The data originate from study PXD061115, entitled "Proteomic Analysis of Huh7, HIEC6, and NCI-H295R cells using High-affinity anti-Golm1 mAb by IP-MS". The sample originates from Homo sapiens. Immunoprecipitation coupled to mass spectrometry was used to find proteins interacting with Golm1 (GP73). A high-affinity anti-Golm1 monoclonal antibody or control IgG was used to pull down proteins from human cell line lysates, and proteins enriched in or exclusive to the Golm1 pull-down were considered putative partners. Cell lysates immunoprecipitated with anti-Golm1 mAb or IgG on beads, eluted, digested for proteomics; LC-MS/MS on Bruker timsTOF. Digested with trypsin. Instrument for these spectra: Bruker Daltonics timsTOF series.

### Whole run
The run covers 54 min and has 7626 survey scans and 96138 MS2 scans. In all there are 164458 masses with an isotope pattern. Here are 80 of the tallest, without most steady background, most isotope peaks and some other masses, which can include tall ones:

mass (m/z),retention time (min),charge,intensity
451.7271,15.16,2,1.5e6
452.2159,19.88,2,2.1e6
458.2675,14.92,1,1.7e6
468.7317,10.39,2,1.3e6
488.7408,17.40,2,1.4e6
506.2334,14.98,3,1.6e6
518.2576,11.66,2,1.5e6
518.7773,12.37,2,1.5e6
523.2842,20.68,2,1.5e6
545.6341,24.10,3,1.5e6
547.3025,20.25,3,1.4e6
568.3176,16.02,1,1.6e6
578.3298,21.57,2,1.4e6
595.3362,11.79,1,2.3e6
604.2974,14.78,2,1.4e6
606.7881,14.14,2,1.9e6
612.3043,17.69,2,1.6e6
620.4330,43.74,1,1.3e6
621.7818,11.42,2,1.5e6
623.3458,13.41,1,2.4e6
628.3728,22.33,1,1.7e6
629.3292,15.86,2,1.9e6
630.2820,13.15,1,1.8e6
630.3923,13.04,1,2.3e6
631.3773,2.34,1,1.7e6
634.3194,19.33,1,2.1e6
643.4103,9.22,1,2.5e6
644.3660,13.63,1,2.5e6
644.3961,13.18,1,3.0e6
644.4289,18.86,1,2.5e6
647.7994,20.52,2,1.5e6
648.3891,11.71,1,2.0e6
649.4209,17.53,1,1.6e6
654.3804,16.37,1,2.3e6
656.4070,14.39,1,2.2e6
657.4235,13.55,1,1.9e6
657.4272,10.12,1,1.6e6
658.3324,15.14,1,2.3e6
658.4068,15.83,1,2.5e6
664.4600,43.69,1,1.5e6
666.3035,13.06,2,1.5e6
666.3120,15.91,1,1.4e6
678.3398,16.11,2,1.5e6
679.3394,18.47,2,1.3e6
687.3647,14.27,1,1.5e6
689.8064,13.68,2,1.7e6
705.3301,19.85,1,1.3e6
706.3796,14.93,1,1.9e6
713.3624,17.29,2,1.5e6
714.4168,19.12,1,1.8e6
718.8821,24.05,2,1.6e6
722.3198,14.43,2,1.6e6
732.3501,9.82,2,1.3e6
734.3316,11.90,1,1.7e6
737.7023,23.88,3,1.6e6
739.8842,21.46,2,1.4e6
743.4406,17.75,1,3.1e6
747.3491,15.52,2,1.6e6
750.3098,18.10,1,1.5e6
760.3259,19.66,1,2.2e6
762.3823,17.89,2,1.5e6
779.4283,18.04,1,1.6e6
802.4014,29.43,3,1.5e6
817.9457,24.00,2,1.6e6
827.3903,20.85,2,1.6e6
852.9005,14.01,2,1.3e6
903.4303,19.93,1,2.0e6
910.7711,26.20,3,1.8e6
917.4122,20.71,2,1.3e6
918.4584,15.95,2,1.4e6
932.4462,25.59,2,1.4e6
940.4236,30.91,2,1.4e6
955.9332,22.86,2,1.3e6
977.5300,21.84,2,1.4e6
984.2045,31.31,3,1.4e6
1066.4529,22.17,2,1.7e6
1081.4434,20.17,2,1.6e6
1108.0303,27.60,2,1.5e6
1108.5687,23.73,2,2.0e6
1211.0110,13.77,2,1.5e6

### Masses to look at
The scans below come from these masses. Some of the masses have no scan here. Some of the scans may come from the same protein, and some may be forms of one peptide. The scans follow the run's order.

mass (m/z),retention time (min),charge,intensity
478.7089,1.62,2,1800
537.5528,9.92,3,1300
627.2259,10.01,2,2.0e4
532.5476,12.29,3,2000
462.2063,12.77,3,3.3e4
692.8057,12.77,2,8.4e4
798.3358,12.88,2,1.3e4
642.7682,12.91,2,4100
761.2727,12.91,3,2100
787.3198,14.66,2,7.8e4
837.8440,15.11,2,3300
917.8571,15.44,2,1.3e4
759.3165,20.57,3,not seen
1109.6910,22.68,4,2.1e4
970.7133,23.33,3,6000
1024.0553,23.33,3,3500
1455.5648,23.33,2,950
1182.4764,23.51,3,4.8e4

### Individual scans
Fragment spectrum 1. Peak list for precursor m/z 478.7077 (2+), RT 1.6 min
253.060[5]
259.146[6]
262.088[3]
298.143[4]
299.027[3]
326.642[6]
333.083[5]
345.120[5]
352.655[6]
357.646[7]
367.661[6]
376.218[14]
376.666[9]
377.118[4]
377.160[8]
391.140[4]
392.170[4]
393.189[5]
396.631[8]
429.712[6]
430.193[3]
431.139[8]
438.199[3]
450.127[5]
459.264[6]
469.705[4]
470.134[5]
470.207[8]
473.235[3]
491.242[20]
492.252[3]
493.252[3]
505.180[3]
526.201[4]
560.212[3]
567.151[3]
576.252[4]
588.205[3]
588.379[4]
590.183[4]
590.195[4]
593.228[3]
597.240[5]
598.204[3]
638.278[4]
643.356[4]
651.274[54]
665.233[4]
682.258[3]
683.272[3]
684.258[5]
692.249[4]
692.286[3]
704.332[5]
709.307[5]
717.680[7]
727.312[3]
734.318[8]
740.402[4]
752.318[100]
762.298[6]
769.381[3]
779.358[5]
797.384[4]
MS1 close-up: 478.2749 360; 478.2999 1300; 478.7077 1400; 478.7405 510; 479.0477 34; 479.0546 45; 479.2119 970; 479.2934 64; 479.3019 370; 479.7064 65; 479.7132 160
Best match: GFTC[+57.0215]DTQK
Probability: 99%
Fragment ions: y3 376.218, y4 491.242, y5 651.274, y6 752.318, y6²⁺ 376.666, b6 682.258, y4-H2O 473.235, y6-H2O 734.318, y6-H2O²⁺ 367.661, prec-H2O²⁺ 469.705

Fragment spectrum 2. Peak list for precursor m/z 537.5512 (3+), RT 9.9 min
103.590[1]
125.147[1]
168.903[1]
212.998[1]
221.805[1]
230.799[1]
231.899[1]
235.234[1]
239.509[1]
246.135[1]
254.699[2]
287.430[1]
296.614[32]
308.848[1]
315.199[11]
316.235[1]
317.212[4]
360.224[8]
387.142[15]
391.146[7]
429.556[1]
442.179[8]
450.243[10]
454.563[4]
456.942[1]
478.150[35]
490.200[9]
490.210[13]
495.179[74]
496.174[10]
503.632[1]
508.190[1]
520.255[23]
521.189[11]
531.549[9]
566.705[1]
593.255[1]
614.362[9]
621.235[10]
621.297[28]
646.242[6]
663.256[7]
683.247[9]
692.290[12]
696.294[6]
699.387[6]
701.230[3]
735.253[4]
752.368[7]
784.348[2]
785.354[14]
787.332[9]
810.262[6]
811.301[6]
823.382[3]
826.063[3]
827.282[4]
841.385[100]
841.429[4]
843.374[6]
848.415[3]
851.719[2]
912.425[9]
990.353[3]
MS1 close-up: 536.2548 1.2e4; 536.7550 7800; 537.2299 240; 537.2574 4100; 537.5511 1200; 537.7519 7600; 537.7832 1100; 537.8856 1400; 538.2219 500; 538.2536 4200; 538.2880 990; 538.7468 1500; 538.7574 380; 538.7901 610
Best match: QHC[+57.0215]C[+57.0215]P[+15.9949]AGYTC[+57.0215]NVK
Probability: 55%
Could also be: QH[+15.9949]C[+57.0215]C[+57.0215]PAGYTC[+57.0215]NVK 20%; another sequence or form 25%
Fragment ions, taking the likeliest candidate: y3 360.224, y4 520.255, y5 621.297, y7 841.385, y8 912.425, y10²⁺ 593.255, b7 827.282, b8 990.353, b11²⁺ 683.247, y7-H2O 823.382, b7-NH3 810.262, prec-H2O³⁺ 531.549

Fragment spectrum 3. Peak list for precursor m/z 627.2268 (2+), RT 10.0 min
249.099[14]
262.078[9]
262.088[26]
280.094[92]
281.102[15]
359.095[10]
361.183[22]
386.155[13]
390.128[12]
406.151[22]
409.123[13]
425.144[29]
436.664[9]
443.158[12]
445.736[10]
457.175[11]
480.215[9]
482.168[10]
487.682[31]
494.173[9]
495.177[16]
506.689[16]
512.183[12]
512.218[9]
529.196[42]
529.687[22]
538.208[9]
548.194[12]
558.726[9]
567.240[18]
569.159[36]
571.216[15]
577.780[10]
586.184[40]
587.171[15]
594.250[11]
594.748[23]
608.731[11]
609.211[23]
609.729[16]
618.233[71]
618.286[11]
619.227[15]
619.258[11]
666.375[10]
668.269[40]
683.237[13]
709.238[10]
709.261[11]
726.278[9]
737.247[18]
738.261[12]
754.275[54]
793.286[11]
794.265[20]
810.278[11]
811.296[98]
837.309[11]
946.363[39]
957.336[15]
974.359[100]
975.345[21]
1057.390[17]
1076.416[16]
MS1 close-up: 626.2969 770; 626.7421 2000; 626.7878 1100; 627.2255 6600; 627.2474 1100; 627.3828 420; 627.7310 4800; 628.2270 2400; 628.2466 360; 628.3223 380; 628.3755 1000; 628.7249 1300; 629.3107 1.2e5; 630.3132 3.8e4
Best match: QHC[+57.0215]C[+57.0215]PAGYTC[+57.0215]
Probability: 99%
Fragment ions: y2 280.094, y3 443.158, y5 571.216, y6 668.269, b4 586.184, b5 683.237, b6 754.275, b7 811.296, b7²⁺ 406.151, b8 974.359, b8²⁺ 487.682, b9²⁺ 538.208, y2-H2O 262.088, y3-H2O 425.144, y4-H2O 482.168, b2-NH3 249.099, b3-NH3 409.123, b4-NH3 569.159, b6-NH3 737.247, b7-H2O 793.286, b7-NH3 794.265, b8-NH3 957.336, b9-H2O 1057.390, b9-H2O²⁺ 529.196, b9-NH3²⁺ 529.687, a6 726.278, a8 946.363

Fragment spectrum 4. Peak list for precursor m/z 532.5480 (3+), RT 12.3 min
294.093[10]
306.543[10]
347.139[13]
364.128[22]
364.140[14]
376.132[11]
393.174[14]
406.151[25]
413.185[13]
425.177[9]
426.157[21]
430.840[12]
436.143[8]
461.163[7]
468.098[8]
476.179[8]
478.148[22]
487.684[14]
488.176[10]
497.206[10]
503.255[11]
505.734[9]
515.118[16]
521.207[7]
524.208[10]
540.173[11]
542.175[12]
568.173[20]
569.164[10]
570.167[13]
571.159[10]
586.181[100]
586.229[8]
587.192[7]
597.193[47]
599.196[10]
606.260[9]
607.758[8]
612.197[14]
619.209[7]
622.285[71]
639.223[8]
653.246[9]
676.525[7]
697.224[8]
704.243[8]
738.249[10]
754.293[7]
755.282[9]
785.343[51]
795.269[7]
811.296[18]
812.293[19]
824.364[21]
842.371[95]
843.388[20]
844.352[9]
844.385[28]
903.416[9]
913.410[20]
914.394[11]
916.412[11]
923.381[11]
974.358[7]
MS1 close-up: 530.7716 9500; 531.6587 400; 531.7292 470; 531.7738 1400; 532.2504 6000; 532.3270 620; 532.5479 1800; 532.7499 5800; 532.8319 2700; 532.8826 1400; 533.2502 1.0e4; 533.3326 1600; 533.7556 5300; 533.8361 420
Compared with scan 3, this peptide measures about 342.18 Da heavier. The peaks in common include scan 3's b4, b7, b7²⁺, b8 and b8²⁺. Shifted by that mass: scan 3's y2 to 622.285 (y5 here), y3 to 785.343 (y6 here), y5 to 913.410 (y8 here).
Best match: QHC[+57.0215]C[+57.0215]PAGYTC[+57.0215]N[+0.9840]VK
Probability: 95%
Fragment ions: y5 622.285, y6 785.343, y6²⁺ 393.174, y7 842.371, y8 913.410, y9²⁺ 505.734, b3 426.157, b4 586.181, b7 811.296, b7²⁺ 406.151, b8 974.358, b8²⁺ 487.684, y7-H2O 824.364, b4-H2O 568.173, b4-NH3 569.164, internal TC[+57.0215]N[+0.9840]V 476.179, internal YTC[+57.0215]N[+0.9840] 540.173, b7 13C 812.293

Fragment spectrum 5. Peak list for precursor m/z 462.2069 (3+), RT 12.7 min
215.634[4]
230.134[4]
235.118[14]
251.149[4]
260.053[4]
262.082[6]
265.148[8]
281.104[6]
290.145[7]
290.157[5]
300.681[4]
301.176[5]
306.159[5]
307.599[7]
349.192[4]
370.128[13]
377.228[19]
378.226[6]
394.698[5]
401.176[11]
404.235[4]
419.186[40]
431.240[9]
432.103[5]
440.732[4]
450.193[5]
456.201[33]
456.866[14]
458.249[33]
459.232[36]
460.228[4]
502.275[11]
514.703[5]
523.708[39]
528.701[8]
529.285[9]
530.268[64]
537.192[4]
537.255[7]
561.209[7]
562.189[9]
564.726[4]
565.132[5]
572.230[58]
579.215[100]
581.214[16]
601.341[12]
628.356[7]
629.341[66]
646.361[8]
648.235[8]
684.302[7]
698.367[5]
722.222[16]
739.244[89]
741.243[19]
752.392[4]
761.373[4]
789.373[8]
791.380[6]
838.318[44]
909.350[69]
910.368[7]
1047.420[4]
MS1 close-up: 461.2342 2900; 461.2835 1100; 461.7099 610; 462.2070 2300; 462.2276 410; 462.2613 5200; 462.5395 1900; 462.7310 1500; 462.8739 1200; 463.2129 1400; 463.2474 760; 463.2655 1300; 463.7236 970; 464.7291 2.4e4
Best match: QLPHAVC[+57.0215]C[+57.0215]EDR
Probability: 99%
Fragment ions: y2 290.145, y3 419.186, y4 579.215, y5 739.244, y5²⁺ 370.128, y6 838.318, y7 909.350, y8²⁺ 523.708, y9²⁺ 572.230, b6 646.361, y3-H2O 401.176, y4-H2O 561.209, y4-NH3 562.189, y4-H2O²⁺ 281.104, y5-NH3 722.222, y8-H2O²⁺ 514.703, b4-H2O 458.249, b4-NH3 459.232, b5-H2O 529.285, b5-NH3 530.268, b5-H2O²⁺ 265.148, b6-H2O 628.356, b6-NH3 629.341, b7-NH3 789.373, b7-H2O²⁺ 394.698, prec-H2O³⁺ 456.201, internal PH 235.118, internal C[+57.0215]C[+57.0215]ED 565.132

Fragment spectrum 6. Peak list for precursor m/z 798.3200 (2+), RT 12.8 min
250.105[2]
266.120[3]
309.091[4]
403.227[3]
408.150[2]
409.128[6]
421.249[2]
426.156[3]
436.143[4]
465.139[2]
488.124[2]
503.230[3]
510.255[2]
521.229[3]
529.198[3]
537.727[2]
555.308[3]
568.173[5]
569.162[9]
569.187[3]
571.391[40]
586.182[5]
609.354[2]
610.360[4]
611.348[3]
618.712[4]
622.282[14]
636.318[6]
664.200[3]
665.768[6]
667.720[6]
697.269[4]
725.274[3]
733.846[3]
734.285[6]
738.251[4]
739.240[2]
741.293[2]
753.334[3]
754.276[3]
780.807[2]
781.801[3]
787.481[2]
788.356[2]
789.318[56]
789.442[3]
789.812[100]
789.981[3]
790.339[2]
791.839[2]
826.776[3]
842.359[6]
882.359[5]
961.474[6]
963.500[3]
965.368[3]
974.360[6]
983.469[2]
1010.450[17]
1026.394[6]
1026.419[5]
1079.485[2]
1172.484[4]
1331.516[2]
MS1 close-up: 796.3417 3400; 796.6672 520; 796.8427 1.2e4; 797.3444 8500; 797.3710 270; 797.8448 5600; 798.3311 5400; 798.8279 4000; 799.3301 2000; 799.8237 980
The same neutral mass as scan 4, at another charge. The peaks in common include that scan's b3, b4, b8, y5 and y7.
Best match: QHC[+57.0215]C[+57.0215]PAGYTC[+57.0215]N[+0.9840]VK
Probability: 85%
Could also be: another sequence or form 15%
Fragment ions: y4 521.229, y5 622.282, y7 842.359, y9 1010.450, y11²⁺ 665.768, y12²⁺ 734.285, b2 266.120, b3 426.156, b4 586.182, b6 754.276, b8 974.360, b12²⁺ 725.274, b3-H2O 408.150, b3-NH3 409.128, b4-H2O 568.173, b4-NH3 569.162, b9-H2O²⁺ 529.198, prec-H2O²⁺ 789.318, prec-NH3²⁺ 789.812

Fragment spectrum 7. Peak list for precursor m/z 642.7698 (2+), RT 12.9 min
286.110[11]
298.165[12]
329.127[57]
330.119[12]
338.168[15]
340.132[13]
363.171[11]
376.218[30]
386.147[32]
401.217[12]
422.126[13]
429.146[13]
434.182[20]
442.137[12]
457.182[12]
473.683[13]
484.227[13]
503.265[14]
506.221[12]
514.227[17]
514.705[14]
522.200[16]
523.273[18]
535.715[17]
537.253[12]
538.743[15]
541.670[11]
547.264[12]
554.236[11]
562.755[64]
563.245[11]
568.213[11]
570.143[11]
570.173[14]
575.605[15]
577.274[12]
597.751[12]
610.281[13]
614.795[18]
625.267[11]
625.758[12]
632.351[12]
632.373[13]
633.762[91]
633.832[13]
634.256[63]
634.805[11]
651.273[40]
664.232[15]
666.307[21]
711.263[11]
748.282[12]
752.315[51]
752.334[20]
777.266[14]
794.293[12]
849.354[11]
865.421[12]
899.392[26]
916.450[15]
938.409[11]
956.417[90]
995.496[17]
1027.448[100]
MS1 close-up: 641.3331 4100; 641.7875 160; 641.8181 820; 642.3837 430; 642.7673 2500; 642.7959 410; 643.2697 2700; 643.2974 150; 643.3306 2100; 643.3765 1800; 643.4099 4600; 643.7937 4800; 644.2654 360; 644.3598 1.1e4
Against scan 1, the neutral mass is about 328.12 Da heavier. Recurring here: scan 1's y3, y5 and y6.
Best match: C[+57.0215]PAGFTC[+57.0215]DTQK
Probability: 99%
Fragment ions: y3 376.218, y5 651.273, y6 752.334, y7 899.392, y8 956.417, y9 1027.448, y9²⁺ 514.227, y10²⁺ 562.755, b3 329.127, b4 386.147, b6 634.256, b7 794.293, y8-H2O 938.409, y10-NH3²⁺ 554.236, prec-H2O²⁺ 633.762

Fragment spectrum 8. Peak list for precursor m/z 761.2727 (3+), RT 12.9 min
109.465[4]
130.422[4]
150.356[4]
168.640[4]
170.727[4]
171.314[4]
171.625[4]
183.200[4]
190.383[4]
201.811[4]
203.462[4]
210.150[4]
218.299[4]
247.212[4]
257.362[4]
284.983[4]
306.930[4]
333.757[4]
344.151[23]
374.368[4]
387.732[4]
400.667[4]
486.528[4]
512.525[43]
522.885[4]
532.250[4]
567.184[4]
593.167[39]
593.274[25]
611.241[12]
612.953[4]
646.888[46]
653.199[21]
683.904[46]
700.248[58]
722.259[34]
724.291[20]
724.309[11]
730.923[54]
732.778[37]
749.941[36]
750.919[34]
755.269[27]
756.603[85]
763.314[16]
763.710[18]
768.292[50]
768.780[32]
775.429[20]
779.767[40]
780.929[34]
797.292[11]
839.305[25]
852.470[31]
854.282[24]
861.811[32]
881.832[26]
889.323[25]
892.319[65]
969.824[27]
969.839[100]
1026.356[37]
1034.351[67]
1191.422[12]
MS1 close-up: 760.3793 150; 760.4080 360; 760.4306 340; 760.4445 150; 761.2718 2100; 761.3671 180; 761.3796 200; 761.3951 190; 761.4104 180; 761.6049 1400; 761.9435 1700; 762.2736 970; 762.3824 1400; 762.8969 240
Best match: DVEC[+57.0215]GEGHFC[+57.0215]HDN[+0.9840]QTC[+57.0215]C[+57.0215]R
Probability: 70%
Could also be: another sequence or form 30%
Fragment ions: y5 724.291, y6 839.305, y11²⁺ 768.292, y15²⁺ 969.839, y16²⁺ 1034.351, b3 344.151, b10 1191.422, b12²⁺ 722.259, b13²⁺ 779.767, prec-H2O³⁺ 755.269

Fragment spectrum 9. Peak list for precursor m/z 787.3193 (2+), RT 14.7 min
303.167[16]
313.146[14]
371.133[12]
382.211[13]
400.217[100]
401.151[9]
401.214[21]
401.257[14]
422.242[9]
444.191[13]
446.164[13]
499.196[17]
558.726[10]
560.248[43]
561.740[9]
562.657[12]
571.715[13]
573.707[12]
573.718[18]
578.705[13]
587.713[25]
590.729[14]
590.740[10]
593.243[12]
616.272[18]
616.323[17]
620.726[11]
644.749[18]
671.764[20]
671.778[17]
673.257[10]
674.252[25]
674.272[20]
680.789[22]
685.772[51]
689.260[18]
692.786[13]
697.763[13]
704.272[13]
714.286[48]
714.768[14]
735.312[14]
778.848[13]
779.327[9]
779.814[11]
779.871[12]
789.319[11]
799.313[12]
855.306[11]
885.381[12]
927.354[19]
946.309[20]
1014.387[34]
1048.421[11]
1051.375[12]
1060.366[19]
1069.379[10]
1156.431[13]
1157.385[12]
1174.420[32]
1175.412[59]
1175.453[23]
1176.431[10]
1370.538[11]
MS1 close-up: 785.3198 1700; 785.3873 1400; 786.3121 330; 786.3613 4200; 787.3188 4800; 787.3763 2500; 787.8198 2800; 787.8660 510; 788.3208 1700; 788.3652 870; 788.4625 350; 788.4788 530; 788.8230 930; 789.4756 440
Best match: DIGC[+57.0215]DQHTSC[+57.0215]PVGQ
Probability: 99%
Fragment ions: y3 303.167, y4 400.217, y5 560.248, y8 885.381, y11²⁺ 644.749, y12²⁺ 673.257, b4 446.164, b6 689.260, b8 927.354, b9 1014.387, b10 1174.420, b10²⁺ 587.713, b12 1370.538, b12²⁺ 685.772, b13²⁺ 714.286, b10-NH3 1157.385, b10-H2O²⁺ 578.705, internal SC[+57.0215]PV 444.191

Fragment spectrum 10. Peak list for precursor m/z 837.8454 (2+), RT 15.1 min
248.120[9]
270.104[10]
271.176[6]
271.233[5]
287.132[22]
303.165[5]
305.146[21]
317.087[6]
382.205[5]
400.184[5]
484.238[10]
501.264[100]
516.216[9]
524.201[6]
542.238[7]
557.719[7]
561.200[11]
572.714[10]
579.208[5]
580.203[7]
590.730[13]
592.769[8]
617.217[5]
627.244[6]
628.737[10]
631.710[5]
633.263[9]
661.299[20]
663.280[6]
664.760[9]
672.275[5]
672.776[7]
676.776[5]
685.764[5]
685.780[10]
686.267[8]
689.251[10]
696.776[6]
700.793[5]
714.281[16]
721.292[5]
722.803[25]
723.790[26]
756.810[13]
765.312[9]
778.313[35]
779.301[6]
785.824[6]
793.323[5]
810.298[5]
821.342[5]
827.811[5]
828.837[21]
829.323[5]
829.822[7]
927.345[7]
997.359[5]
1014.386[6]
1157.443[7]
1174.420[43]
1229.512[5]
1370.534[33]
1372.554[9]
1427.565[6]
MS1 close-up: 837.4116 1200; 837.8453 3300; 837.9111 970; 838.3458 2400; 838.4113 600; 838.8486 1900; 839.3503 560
Compared with scan 9, this peptide measures about 101.05 Da heavier. Recurring here: that scan's b6, b8, b9, b10, b12, b12²⁺ and b13²⁺. Shifted by that mass, divided by the ion's charge: scan 9's y4 to 501.264 (y5 here), y5 to 661.299 (y6 here), y12²⁺ to 723.790 (y13²⁺ here).
Best match: DIGC[+57.0215]DQHTSC[+57.0215]PVGQT
Probability: 99%
Fragment ions: y2 248.120, y3 305.146, y5 501.264, y6 661.299, y11 1229.512, y13²⁺ 723.790, b5 561.200, b6 689.251, b8 927.345, b9 1014.386, b10 1174.420, b12 1370.534, b12²⁺ 685.780, b13 1427.565, b13²⁺ 714.281, b14²⁺ 778.313, y3-H2O 287.132, y5-NH3 484.238, y12-H2O²⁺ 686.267, b9-NH3 997.359, b10-NH3²⁺ 579.208, b11-H2O²⁺ 627.244, b12-H2O²⁺ 676.776, prec-H2O²⁺ 828.837, prec-NH3²⁺ 829.323, internal PVGQ 382.205, prec-NH3²⁺ 13C 829.822

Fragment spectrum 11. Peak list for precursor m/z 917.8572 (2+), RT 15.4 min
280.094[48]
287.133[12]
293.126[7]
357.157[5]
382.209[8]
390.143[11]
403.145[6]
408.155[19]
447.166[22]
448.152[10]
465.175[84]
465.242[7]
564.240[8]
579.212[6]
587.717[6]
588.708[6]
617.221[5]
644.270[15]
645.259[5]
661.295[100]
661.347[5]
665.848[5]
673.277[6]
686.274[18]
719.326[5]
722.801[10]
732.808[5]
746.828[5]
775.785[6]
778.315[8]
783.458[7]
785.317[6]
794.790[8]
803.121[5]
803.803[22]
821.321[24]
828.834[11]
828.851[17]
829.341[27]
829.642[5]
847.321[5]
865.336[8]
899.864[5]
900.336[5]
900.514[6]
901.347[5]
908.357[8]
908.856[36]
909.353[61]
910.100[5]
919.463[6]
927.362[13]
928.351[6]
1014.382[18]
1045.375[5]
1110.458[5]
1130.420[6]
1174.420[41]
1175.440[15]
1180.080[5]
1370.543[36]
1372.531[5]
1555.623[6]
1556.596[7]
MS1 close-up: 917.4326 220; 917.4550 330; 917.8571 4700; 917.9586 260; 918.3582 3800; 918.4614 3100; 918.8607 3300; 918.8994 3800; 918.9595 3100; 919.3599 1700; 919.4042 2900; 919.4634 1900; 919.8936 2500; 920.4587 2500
Relative to scan 10, this peptide measures about 160.02 Da heavier. Recurring here: scan 10's b8, b9, b10, b12 and b14²⁺. Moved by the same mass, divided by the ion's charge: scan 10's y3 to 465.175 (y4 here), y5 to 661.295 (y6 here), y6 to 821.321 (y7 here), y13²⁺ to 803.803 (y14²⁺ here).
Best match: DIGC[+57.0215]DQHTSC[+57.0215]PVGQTC[+57.0215]
Probability: 99%
Fragment ions: y2 280.094, y3 408.155, y4 465.175, y5 564.240, y6 661.295, y7 821.321, y8 908.357, y14²⁺ 803.803, b8 927.362, b9 1014.382, b10 1174.420, b10²⁺ 587.717, b12 1370.543, b14 1555.623, b14²⁺ 778.315, b15²⁺ 828.834, y3-H2O 390.143, y4-H2O 447.166, y4-NH3 448.152, y6-NH3 644.270, y12-NH3 1372.531, y12-H2O²⁺ 686.274, y14-H2O²⁺ 794.790, prec-H2O²⁺ 908.856, prec-NH3²⁺ 909.353, internal GQT 287.133, internal C[+57.0215]PV 357.157, internal PVGQ 382.209

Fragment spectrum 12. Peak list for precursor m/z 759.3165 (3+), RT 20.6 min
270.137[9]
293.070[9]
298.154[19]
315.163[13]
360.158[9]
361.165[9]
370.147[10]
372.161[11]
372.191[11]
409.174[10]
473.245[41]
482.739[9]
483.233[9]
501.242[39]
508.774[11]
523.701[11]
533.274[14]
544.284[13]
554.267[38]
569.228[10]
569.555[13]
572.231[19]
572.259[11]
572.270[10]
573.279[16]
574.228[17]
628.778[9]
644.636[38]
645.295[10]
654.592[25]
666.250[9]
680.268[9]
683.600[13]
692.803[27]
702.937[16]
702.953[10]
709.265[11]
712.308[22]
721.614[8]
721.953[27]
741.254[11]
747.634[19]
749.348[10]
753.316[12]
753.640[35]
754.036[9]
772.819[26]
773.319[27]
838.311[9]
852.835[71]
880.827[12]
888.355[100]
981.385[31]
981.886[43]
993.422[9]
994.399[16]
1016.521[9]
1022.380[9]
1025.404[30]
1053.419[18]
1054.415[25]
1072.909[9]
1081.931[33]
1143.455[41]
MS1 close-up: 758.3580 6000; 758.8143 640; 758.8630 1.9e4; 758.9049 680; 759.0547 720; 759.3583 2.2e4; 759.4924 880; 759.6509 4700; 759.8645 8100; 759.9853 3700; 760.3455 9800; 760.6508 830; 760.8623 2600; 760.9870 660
Compared with scan 5, the neutral mass is about 891.33 Da heavier. Recurring here: scan 5's y6, y8²⁺ and y9²⁺.
Best match: LGGSWAC[+57.0215]C[+57.0215]QLPHAVC[+57.0215]C[+57.0215]EDR
Probability: 99%
Fragment ions: y6 838.311, y8²⁺ 523.701, y9 1143.455, y9²⁺ 572.231, y10²⁺ 628.778, y11²⁺ 692.803, y12²⁺ 772.819, y13²⁺ 852.835, y14²⁺ 888.355, y15²⁺ 981.385, y17²⁺ 1053.419, y18²⁺ 1081.931, b4 315.163, b5 501.242, b6 572.270, y18-H2O²⁺ 1072.909, b5-H2O 483.233, b6-H2O 554.267, a5 473.245, a6 544.284, prec-H2O³⁺ 753.316, prec-NH3³⁺ 753.640, y12²⁺ 13C 773.319, y15²⁺ 13C 981.886

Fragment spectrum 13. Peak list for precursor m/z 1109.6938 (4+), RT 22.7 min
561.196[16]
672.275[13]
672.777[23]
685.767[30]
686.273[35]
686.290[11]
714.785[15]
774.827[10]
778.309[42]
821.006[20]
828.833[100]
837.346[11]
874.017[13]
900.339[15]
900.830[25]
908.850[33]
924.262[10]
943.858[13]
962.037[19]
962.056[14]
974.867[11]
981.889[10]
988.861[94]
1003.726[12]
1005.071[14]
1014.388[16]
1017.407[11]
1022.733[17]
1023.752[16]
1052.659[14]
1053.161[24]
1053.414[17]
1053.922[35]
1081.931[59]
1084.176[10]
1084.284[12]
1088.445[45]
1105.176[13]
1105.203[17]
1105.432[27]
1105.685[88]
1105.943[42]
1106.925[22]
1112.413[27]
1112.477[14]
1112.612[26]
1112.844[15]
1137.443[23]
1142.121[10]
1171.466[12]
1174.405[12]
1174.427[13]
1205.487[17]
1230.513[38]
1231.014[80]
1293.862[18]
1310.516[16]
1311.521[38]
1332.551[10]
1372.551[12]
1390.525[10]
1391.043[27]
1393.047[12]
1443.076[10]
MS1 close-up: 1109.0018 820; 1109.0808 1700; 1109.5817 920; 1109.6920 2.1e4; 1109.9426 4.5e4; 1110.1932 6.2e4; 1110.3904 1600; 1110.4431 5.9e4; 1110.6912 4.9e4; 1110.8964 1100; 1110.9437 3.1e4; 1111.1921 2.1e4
Against scan 11, this peptide measures about 2601.05 Da heavier. Shared peaks include that scan's b9, b10, b14²⁺ and b15²⁺.
Best match: DIGC[+57.0215]DQHTSC[+57.0215]PVGQTC[+57.0215]C[+57.0215]PSLGGSWAC[+57.0215]C[+57.0215]QLPHAVC[+57.0215]C[+57.0215]EDR
Probability: 90%
Fragment ions: y17²⁺ 1053.414, y18²⁺ 1081.931, y21²⁺ 1230.513, y22²⁺ 1310.516, y22³⁺ 874.017, y23²⁺ 1390.525, y25³⁺ 1003.726, y26³⁺ 1022.733, y36⁴⁺ 1052.659, b5 561.196, b9 1014.388, b10 1174.427, b12²⁺ 685.767, b14²⁺ 778.309, b15²⁺ 828.833, b16²⁺ 908.850, b17²⁺ 988.861, b20²⁺ 1137.443, b16-NH3²⁺ 900.339, prec-H2O⁴⁺ 1105.176, prec-NH3⁴⁺ 1105.432, b12²⁺ 13C 686.273, y17²⁺ 13C 1053.922, prec-NH3⁴⁺ 13C 1105.685, prec-NH3⁴⁺ 13C2 1105.943, y21²⁺ 13C 1231.014

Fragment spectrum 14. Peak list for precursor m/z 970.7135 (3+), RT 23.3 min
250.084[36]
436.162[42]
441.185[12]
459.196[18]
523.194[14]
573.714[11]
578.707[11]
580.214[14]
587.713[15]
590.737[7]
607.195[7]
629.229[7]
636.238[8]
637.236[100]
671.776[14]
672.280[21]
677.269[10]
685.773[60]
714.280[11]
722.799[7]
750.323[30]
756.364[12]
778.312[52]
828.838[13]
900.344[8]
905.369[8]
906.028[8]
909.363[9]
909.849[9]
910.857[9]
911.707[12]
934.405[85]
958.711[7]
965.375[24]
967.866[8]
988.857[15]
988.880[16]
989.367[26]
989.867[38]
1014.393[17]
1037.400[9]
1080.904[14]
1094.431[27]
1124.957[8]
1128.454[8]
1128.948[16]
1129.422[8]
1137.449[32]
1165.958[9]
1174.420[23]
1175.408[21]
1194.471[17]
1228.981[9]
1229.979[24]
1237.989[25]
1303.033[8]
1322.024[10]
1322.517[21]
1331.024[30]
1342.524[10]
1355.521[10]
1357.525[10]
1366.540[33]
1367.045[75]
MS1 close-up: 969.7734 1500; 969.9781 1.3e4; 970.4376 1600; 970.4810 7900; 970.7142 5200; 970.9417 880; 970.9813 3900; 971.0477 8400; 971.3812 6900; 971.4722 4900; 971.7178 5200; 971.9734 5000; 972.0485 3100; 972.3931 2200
Relative to scan 11, this peptide measures about 1075.42 Da heavier. The peaks in common include that scan's b9, b10, b10²⁺, b14²⁺ and b15²⁺. Moved by the same mass: scan 11's y2 to 1355.521 (y12 here).
Best match: DIGC[+57.0215]DQHTSC[+57.0215]PVGQTC[+57.0215]C[+57.0215]PSLGGSWAC[+57.0215]
Probability: 99%
Fragment ions: y2 250.084, y3 436.162, y4 523.194, y5 580.214, y6 637.236, y7 750.323, y9 934.405, y10 1094.431, y12 1355.521, b9 1014.393, b10 1174.420, b10²⁺ 587.713, b11²⁺ 636.238, b12²⁺ 685.773, b13²⁺ 714.280, b14²⁺ 778.312, b15²⁺ 828.838, b17²⁺ 988.857, b18²⁺ 1037.400, b19²⁺ 1080.904, b20²⁺ 1137.449, b21²⁺ 1165.958, b22²⁺ 1194.471, b23²⁺ 1237.989, b24²⁺ 1331.024, b25²⁺ 1366.540, b10-H2O²⁺ 578.707, b16-NH3²⁺ 900.344, b20-H2O²⁺ 1128.454, b20-NH3²⁺ 1128.948, b23-H2O²⁺ 1228.981, b24-H2O²⁺ 1322.024, b24-NH3²⁺ 1322.517, b25-H2O²⁺ 1357.525, b17²⁺ 13C 989.367, b17²⁺ 13C2 989.867, b25²⁺ 13C 1367.045

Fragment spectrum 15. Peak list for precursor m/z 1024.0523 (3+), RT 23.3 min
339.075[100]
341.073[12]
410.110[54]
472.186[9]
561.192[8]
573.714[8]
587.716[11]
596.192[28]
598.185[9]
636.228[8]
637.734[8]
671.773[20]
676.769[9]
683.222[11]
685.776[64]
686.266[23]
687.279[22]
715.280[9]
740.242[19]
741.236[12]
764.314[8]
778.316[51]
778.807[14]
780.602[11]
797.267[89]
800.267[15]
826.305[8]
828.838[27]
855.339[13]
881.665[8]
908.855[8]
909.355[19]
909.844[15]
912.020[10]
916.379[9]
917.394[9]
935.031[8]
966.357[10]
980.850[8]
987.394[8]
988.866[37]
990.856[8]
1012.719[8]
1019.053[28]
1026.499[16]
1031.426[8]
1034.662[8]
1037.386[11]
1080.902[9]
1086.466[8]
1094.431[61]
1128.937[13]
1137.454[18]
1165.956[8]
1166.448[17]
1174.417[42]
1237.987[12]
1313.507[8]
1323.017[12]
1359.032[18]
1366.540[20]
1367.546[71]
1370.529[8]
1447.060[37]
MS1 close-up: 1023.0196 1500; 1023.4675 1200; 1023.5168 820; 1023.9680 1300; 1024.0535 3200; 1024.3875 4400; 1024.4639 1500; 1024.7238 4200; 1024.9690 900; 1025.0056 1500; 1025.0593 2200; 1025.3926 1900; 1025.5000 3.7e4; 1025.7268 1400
Against scan 14, this peptide measures about 160.02 Da heavier. The two peak together, so the shorter may have broken off the longer in the ion source. Recurring here: scan 14's b15²⁺, b17²⁺, b18²⁺, b19²⁺, b20²⁺, b21²⁺, b23²⁺ and b25²⁺. Shifted by that mass: scan 14's y2 to 410.110 (y3 here), y3 to 596.192 (y4 here), y4 to 683.222 (y5 here), y5 to 740.242 (y6 here), y6 to 797.267 (y7 here).
Best match: DIGC[+57.0215]DQHTSC[+57.0215]PVGQTC[+57.0215]C[+57.0215]PSLGGSWAC[+57.0215]C[+57.0215]
Probability: 99%
Fragment ions: y2 339.075, y3 410.110, y4 596.192, y5 683.222, y6 740.242, y7 797.267, y10 1094.431, b5 561.192, b7 826.305, b10 1174.417, b10²⁺ 587.716, b11²⁺ 636.228, b12 1370.529, b12²⁺ 685.776, b14²⁺ 778.316, b15²⁺ 828.838, b16²⁺ 908.855, b17²⁺ 988.866, b18²⁺ 1037.386, b19²⁺ 1080.902, b20²⁺ 1137.454, b21²⁺ 1165.956, b23²⁺ 1237.987, b25²⁺ 1366.540, b8-H2O 909.355, b12-H2O²⁺ 676.769, b20-NH3²⁺ 1128.937, b21²⁺ 13C 1166.448

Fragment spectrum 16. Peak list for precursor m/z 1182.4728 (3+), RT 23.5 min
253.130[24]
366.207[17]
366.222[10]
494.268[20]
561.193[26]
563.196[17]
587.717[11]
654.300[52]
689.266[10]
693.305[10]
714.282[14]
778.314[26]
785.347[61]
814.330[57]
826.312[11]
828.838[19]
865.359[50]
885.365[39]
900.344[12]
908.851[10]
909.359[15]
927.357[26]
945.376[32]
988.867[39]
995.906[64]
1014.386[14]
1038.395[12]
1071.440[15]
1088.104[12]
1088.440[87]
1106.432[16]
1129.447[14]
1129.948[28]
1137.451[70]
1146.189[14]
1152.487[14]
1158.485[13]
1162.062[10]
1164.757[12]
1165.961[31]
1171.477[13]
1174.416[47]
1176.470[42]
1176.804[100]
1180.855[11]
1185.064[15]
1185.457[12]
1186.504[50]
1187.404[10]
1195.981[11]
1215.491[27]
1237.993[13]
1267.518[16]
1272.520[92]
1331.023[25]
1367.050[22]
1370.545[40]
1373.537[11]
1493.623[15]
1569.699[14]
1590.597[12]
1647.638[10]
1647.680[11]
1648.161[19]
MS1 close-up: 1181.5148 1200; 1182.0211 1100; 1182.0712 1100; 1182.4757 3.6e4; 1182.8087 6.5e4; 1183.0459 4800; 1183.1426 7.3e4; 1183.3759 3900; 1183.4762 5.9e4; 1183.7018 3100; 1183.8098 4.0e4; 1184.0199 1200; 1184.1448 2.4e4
Relative to scan 15, this peptide measures about 475.26 Da heavier. Recurring here: that scan's b12, b14²⁺, b15²⁺, b16²⁺, b17²⁺, b20²⁺, b21²⁺ and b23²⁺. Shifted by that mass: scan 15's y2 to 814.330 (y6 here), y3 to 885.365 (y7 here), y4 to 1071.440 (y8 here), y5 to 1158.485 (y9 here), y6 to 1215.491 (y10 here).
Best match: DIGC[+57.0215]DQHTSC[+57.0215]PVGQTC[+57.0215]C[+57.0215]PSLGGSWAC[+57.0215]C[+57.0215]QLPH
Probability: 99%
Fragment ions: y2 253.130, y3 366.207, y4 494.268, y5 654.300, y6 814.330, y7 885.365, y8 1071.440, y9 1158.485, y10 1215.491, y11 1272.520, y12²⁺ 693.305, y14 1569.699, y14²⁺ 785.347, y15²⁺ 865.359, y16²⁺ 945.376, y17²⁺ 995.906, y19²⁺ 1088.440, y21²⁺ 1186.504, y29³⁺ 1106.432, b5 561.193, b6 689.266, b7 826.312, b8 927.357, b9 1014.386, b10 1174.416, b10²⁺ 587.717, b12 1370.545, b13²⁺ 714.282, b14²⁺ 778.314, b15²⁺ 828.838, b16²⁺ 908.851, b17²⁺ 988.867, b20²⁺ 1137.451, b21²⁺ 1165.961, b23²⁺ 1237.993, b24²⁺ 1331.023, b28²⁺ 1590.597, y20-NH3²⁺ 1129.447, b8-H2O 909.359, b16-NH3²⁺ 900.344, b22-H2O²⁺ 1185.457, prec-H2O³⁺ 1176.470, prec-NH3³⁺ 1176.804, y20-NH3²⁺ 13C 1129.948

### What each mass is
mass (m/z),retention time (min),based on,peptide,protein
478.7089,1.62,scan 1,GFTC[+57.0215]DTQK,GRN
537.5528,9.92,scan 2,QHC[+57.0215]C[+57.0215]P[+15.9949]AGYTC[+57.0215]NVK (uncertain),"GRN, if the peptide is right"
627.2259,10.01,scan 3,QHC[+57.0215]C[+57.0215]PAGYTC[+57.0215],GRN
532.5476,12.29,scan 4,QHC[+57.0215]C[+57.0215]PAGYTC[+57.0215]N[+0.9840]VK,GRN
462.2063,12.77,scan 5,QLPHAVC[+57.0215]C[+57.0215]EDR,GRN
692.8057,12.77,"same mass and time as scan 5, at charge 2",QLPHAVC[+57.0215]C[+57.0215]EDR,GRN
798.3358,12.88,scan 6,QHC[+57.0215]C[+57.0215]PAGYTC[+57.0215]N[+0.9840]VK,GRN
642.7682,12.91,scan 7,C[+57.0215]PAGFTC[+57.0215]DTQK,GRN
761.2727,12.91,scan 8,DVEC[+57.0215]GEGHFC[+57.0215]HDN[+0.9840]QTC[+57.0215]C[+57.0215]R (uncertain),"GRN, if the peptide is right"
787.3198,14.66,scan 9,DIGC[+57.0215]DQHTSC[+57.0215]PVGQ,GRN
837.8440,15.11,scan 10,DIGC[+57.0215]DQHTSC[+57.0215]PVGQT,GRN
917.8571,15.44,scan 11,DIGC[+57.0215]DQHTSC[+57.0215]PVGQTC[+57.0215],GRN
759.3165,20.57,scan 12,LGGSWAC[+57.0215]C[+57.0215]QLPHAVC[+57.0215]C[+57.0215]EDR,GRN
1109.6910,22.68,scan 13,DIGC[+57.0215]DQHTSC[+57.0215]PVGQTC[+57.0215]C[+57.0215]PSLGGSWAC[+57.0215]C[+57.0215]QLPHAVC[+57.0215]C[+57.0215]EDR,GRN
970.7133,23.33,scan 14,DIGC[+57.0215]DQHTSC[+57.0215]PVGQTC[+57.0215]C[+57.0215]PSLGGSWAC[+57.0215],GRN
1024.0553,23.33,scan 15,DIGC[+57.0215]DQHTSC[+57.0215]PVGQTC[+57.0215]C[+57.0215]PSLGGSWAC[+57.0215]C[+57.0215],GRN
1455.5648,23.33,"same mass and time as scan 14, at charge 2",DIGC[+57.0215]DQHTSC[+57.0215]PVGQTC[+57.0215]C[+57.0215]PSLGGSWAC[+57.0215],GRN
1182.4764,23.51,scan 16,DIGC[+57.0215]DQHTSC[+57.0215]PVGQTC[+57.0215]C[+57.0215]PSLGGSWAC[+57.0215]C[+57.0215]QLPH,GRN

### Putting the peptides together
- Scans 1, 3, 4, 5, 6, 7, 9, 10, 11, 12, 13, 14, 15 and 16: 13 peptides of Progranulin (GRN, P28799). These scans cover residues 322-332 and 441-491 of its 593 residues. Scans 2 and 8 may belong here too.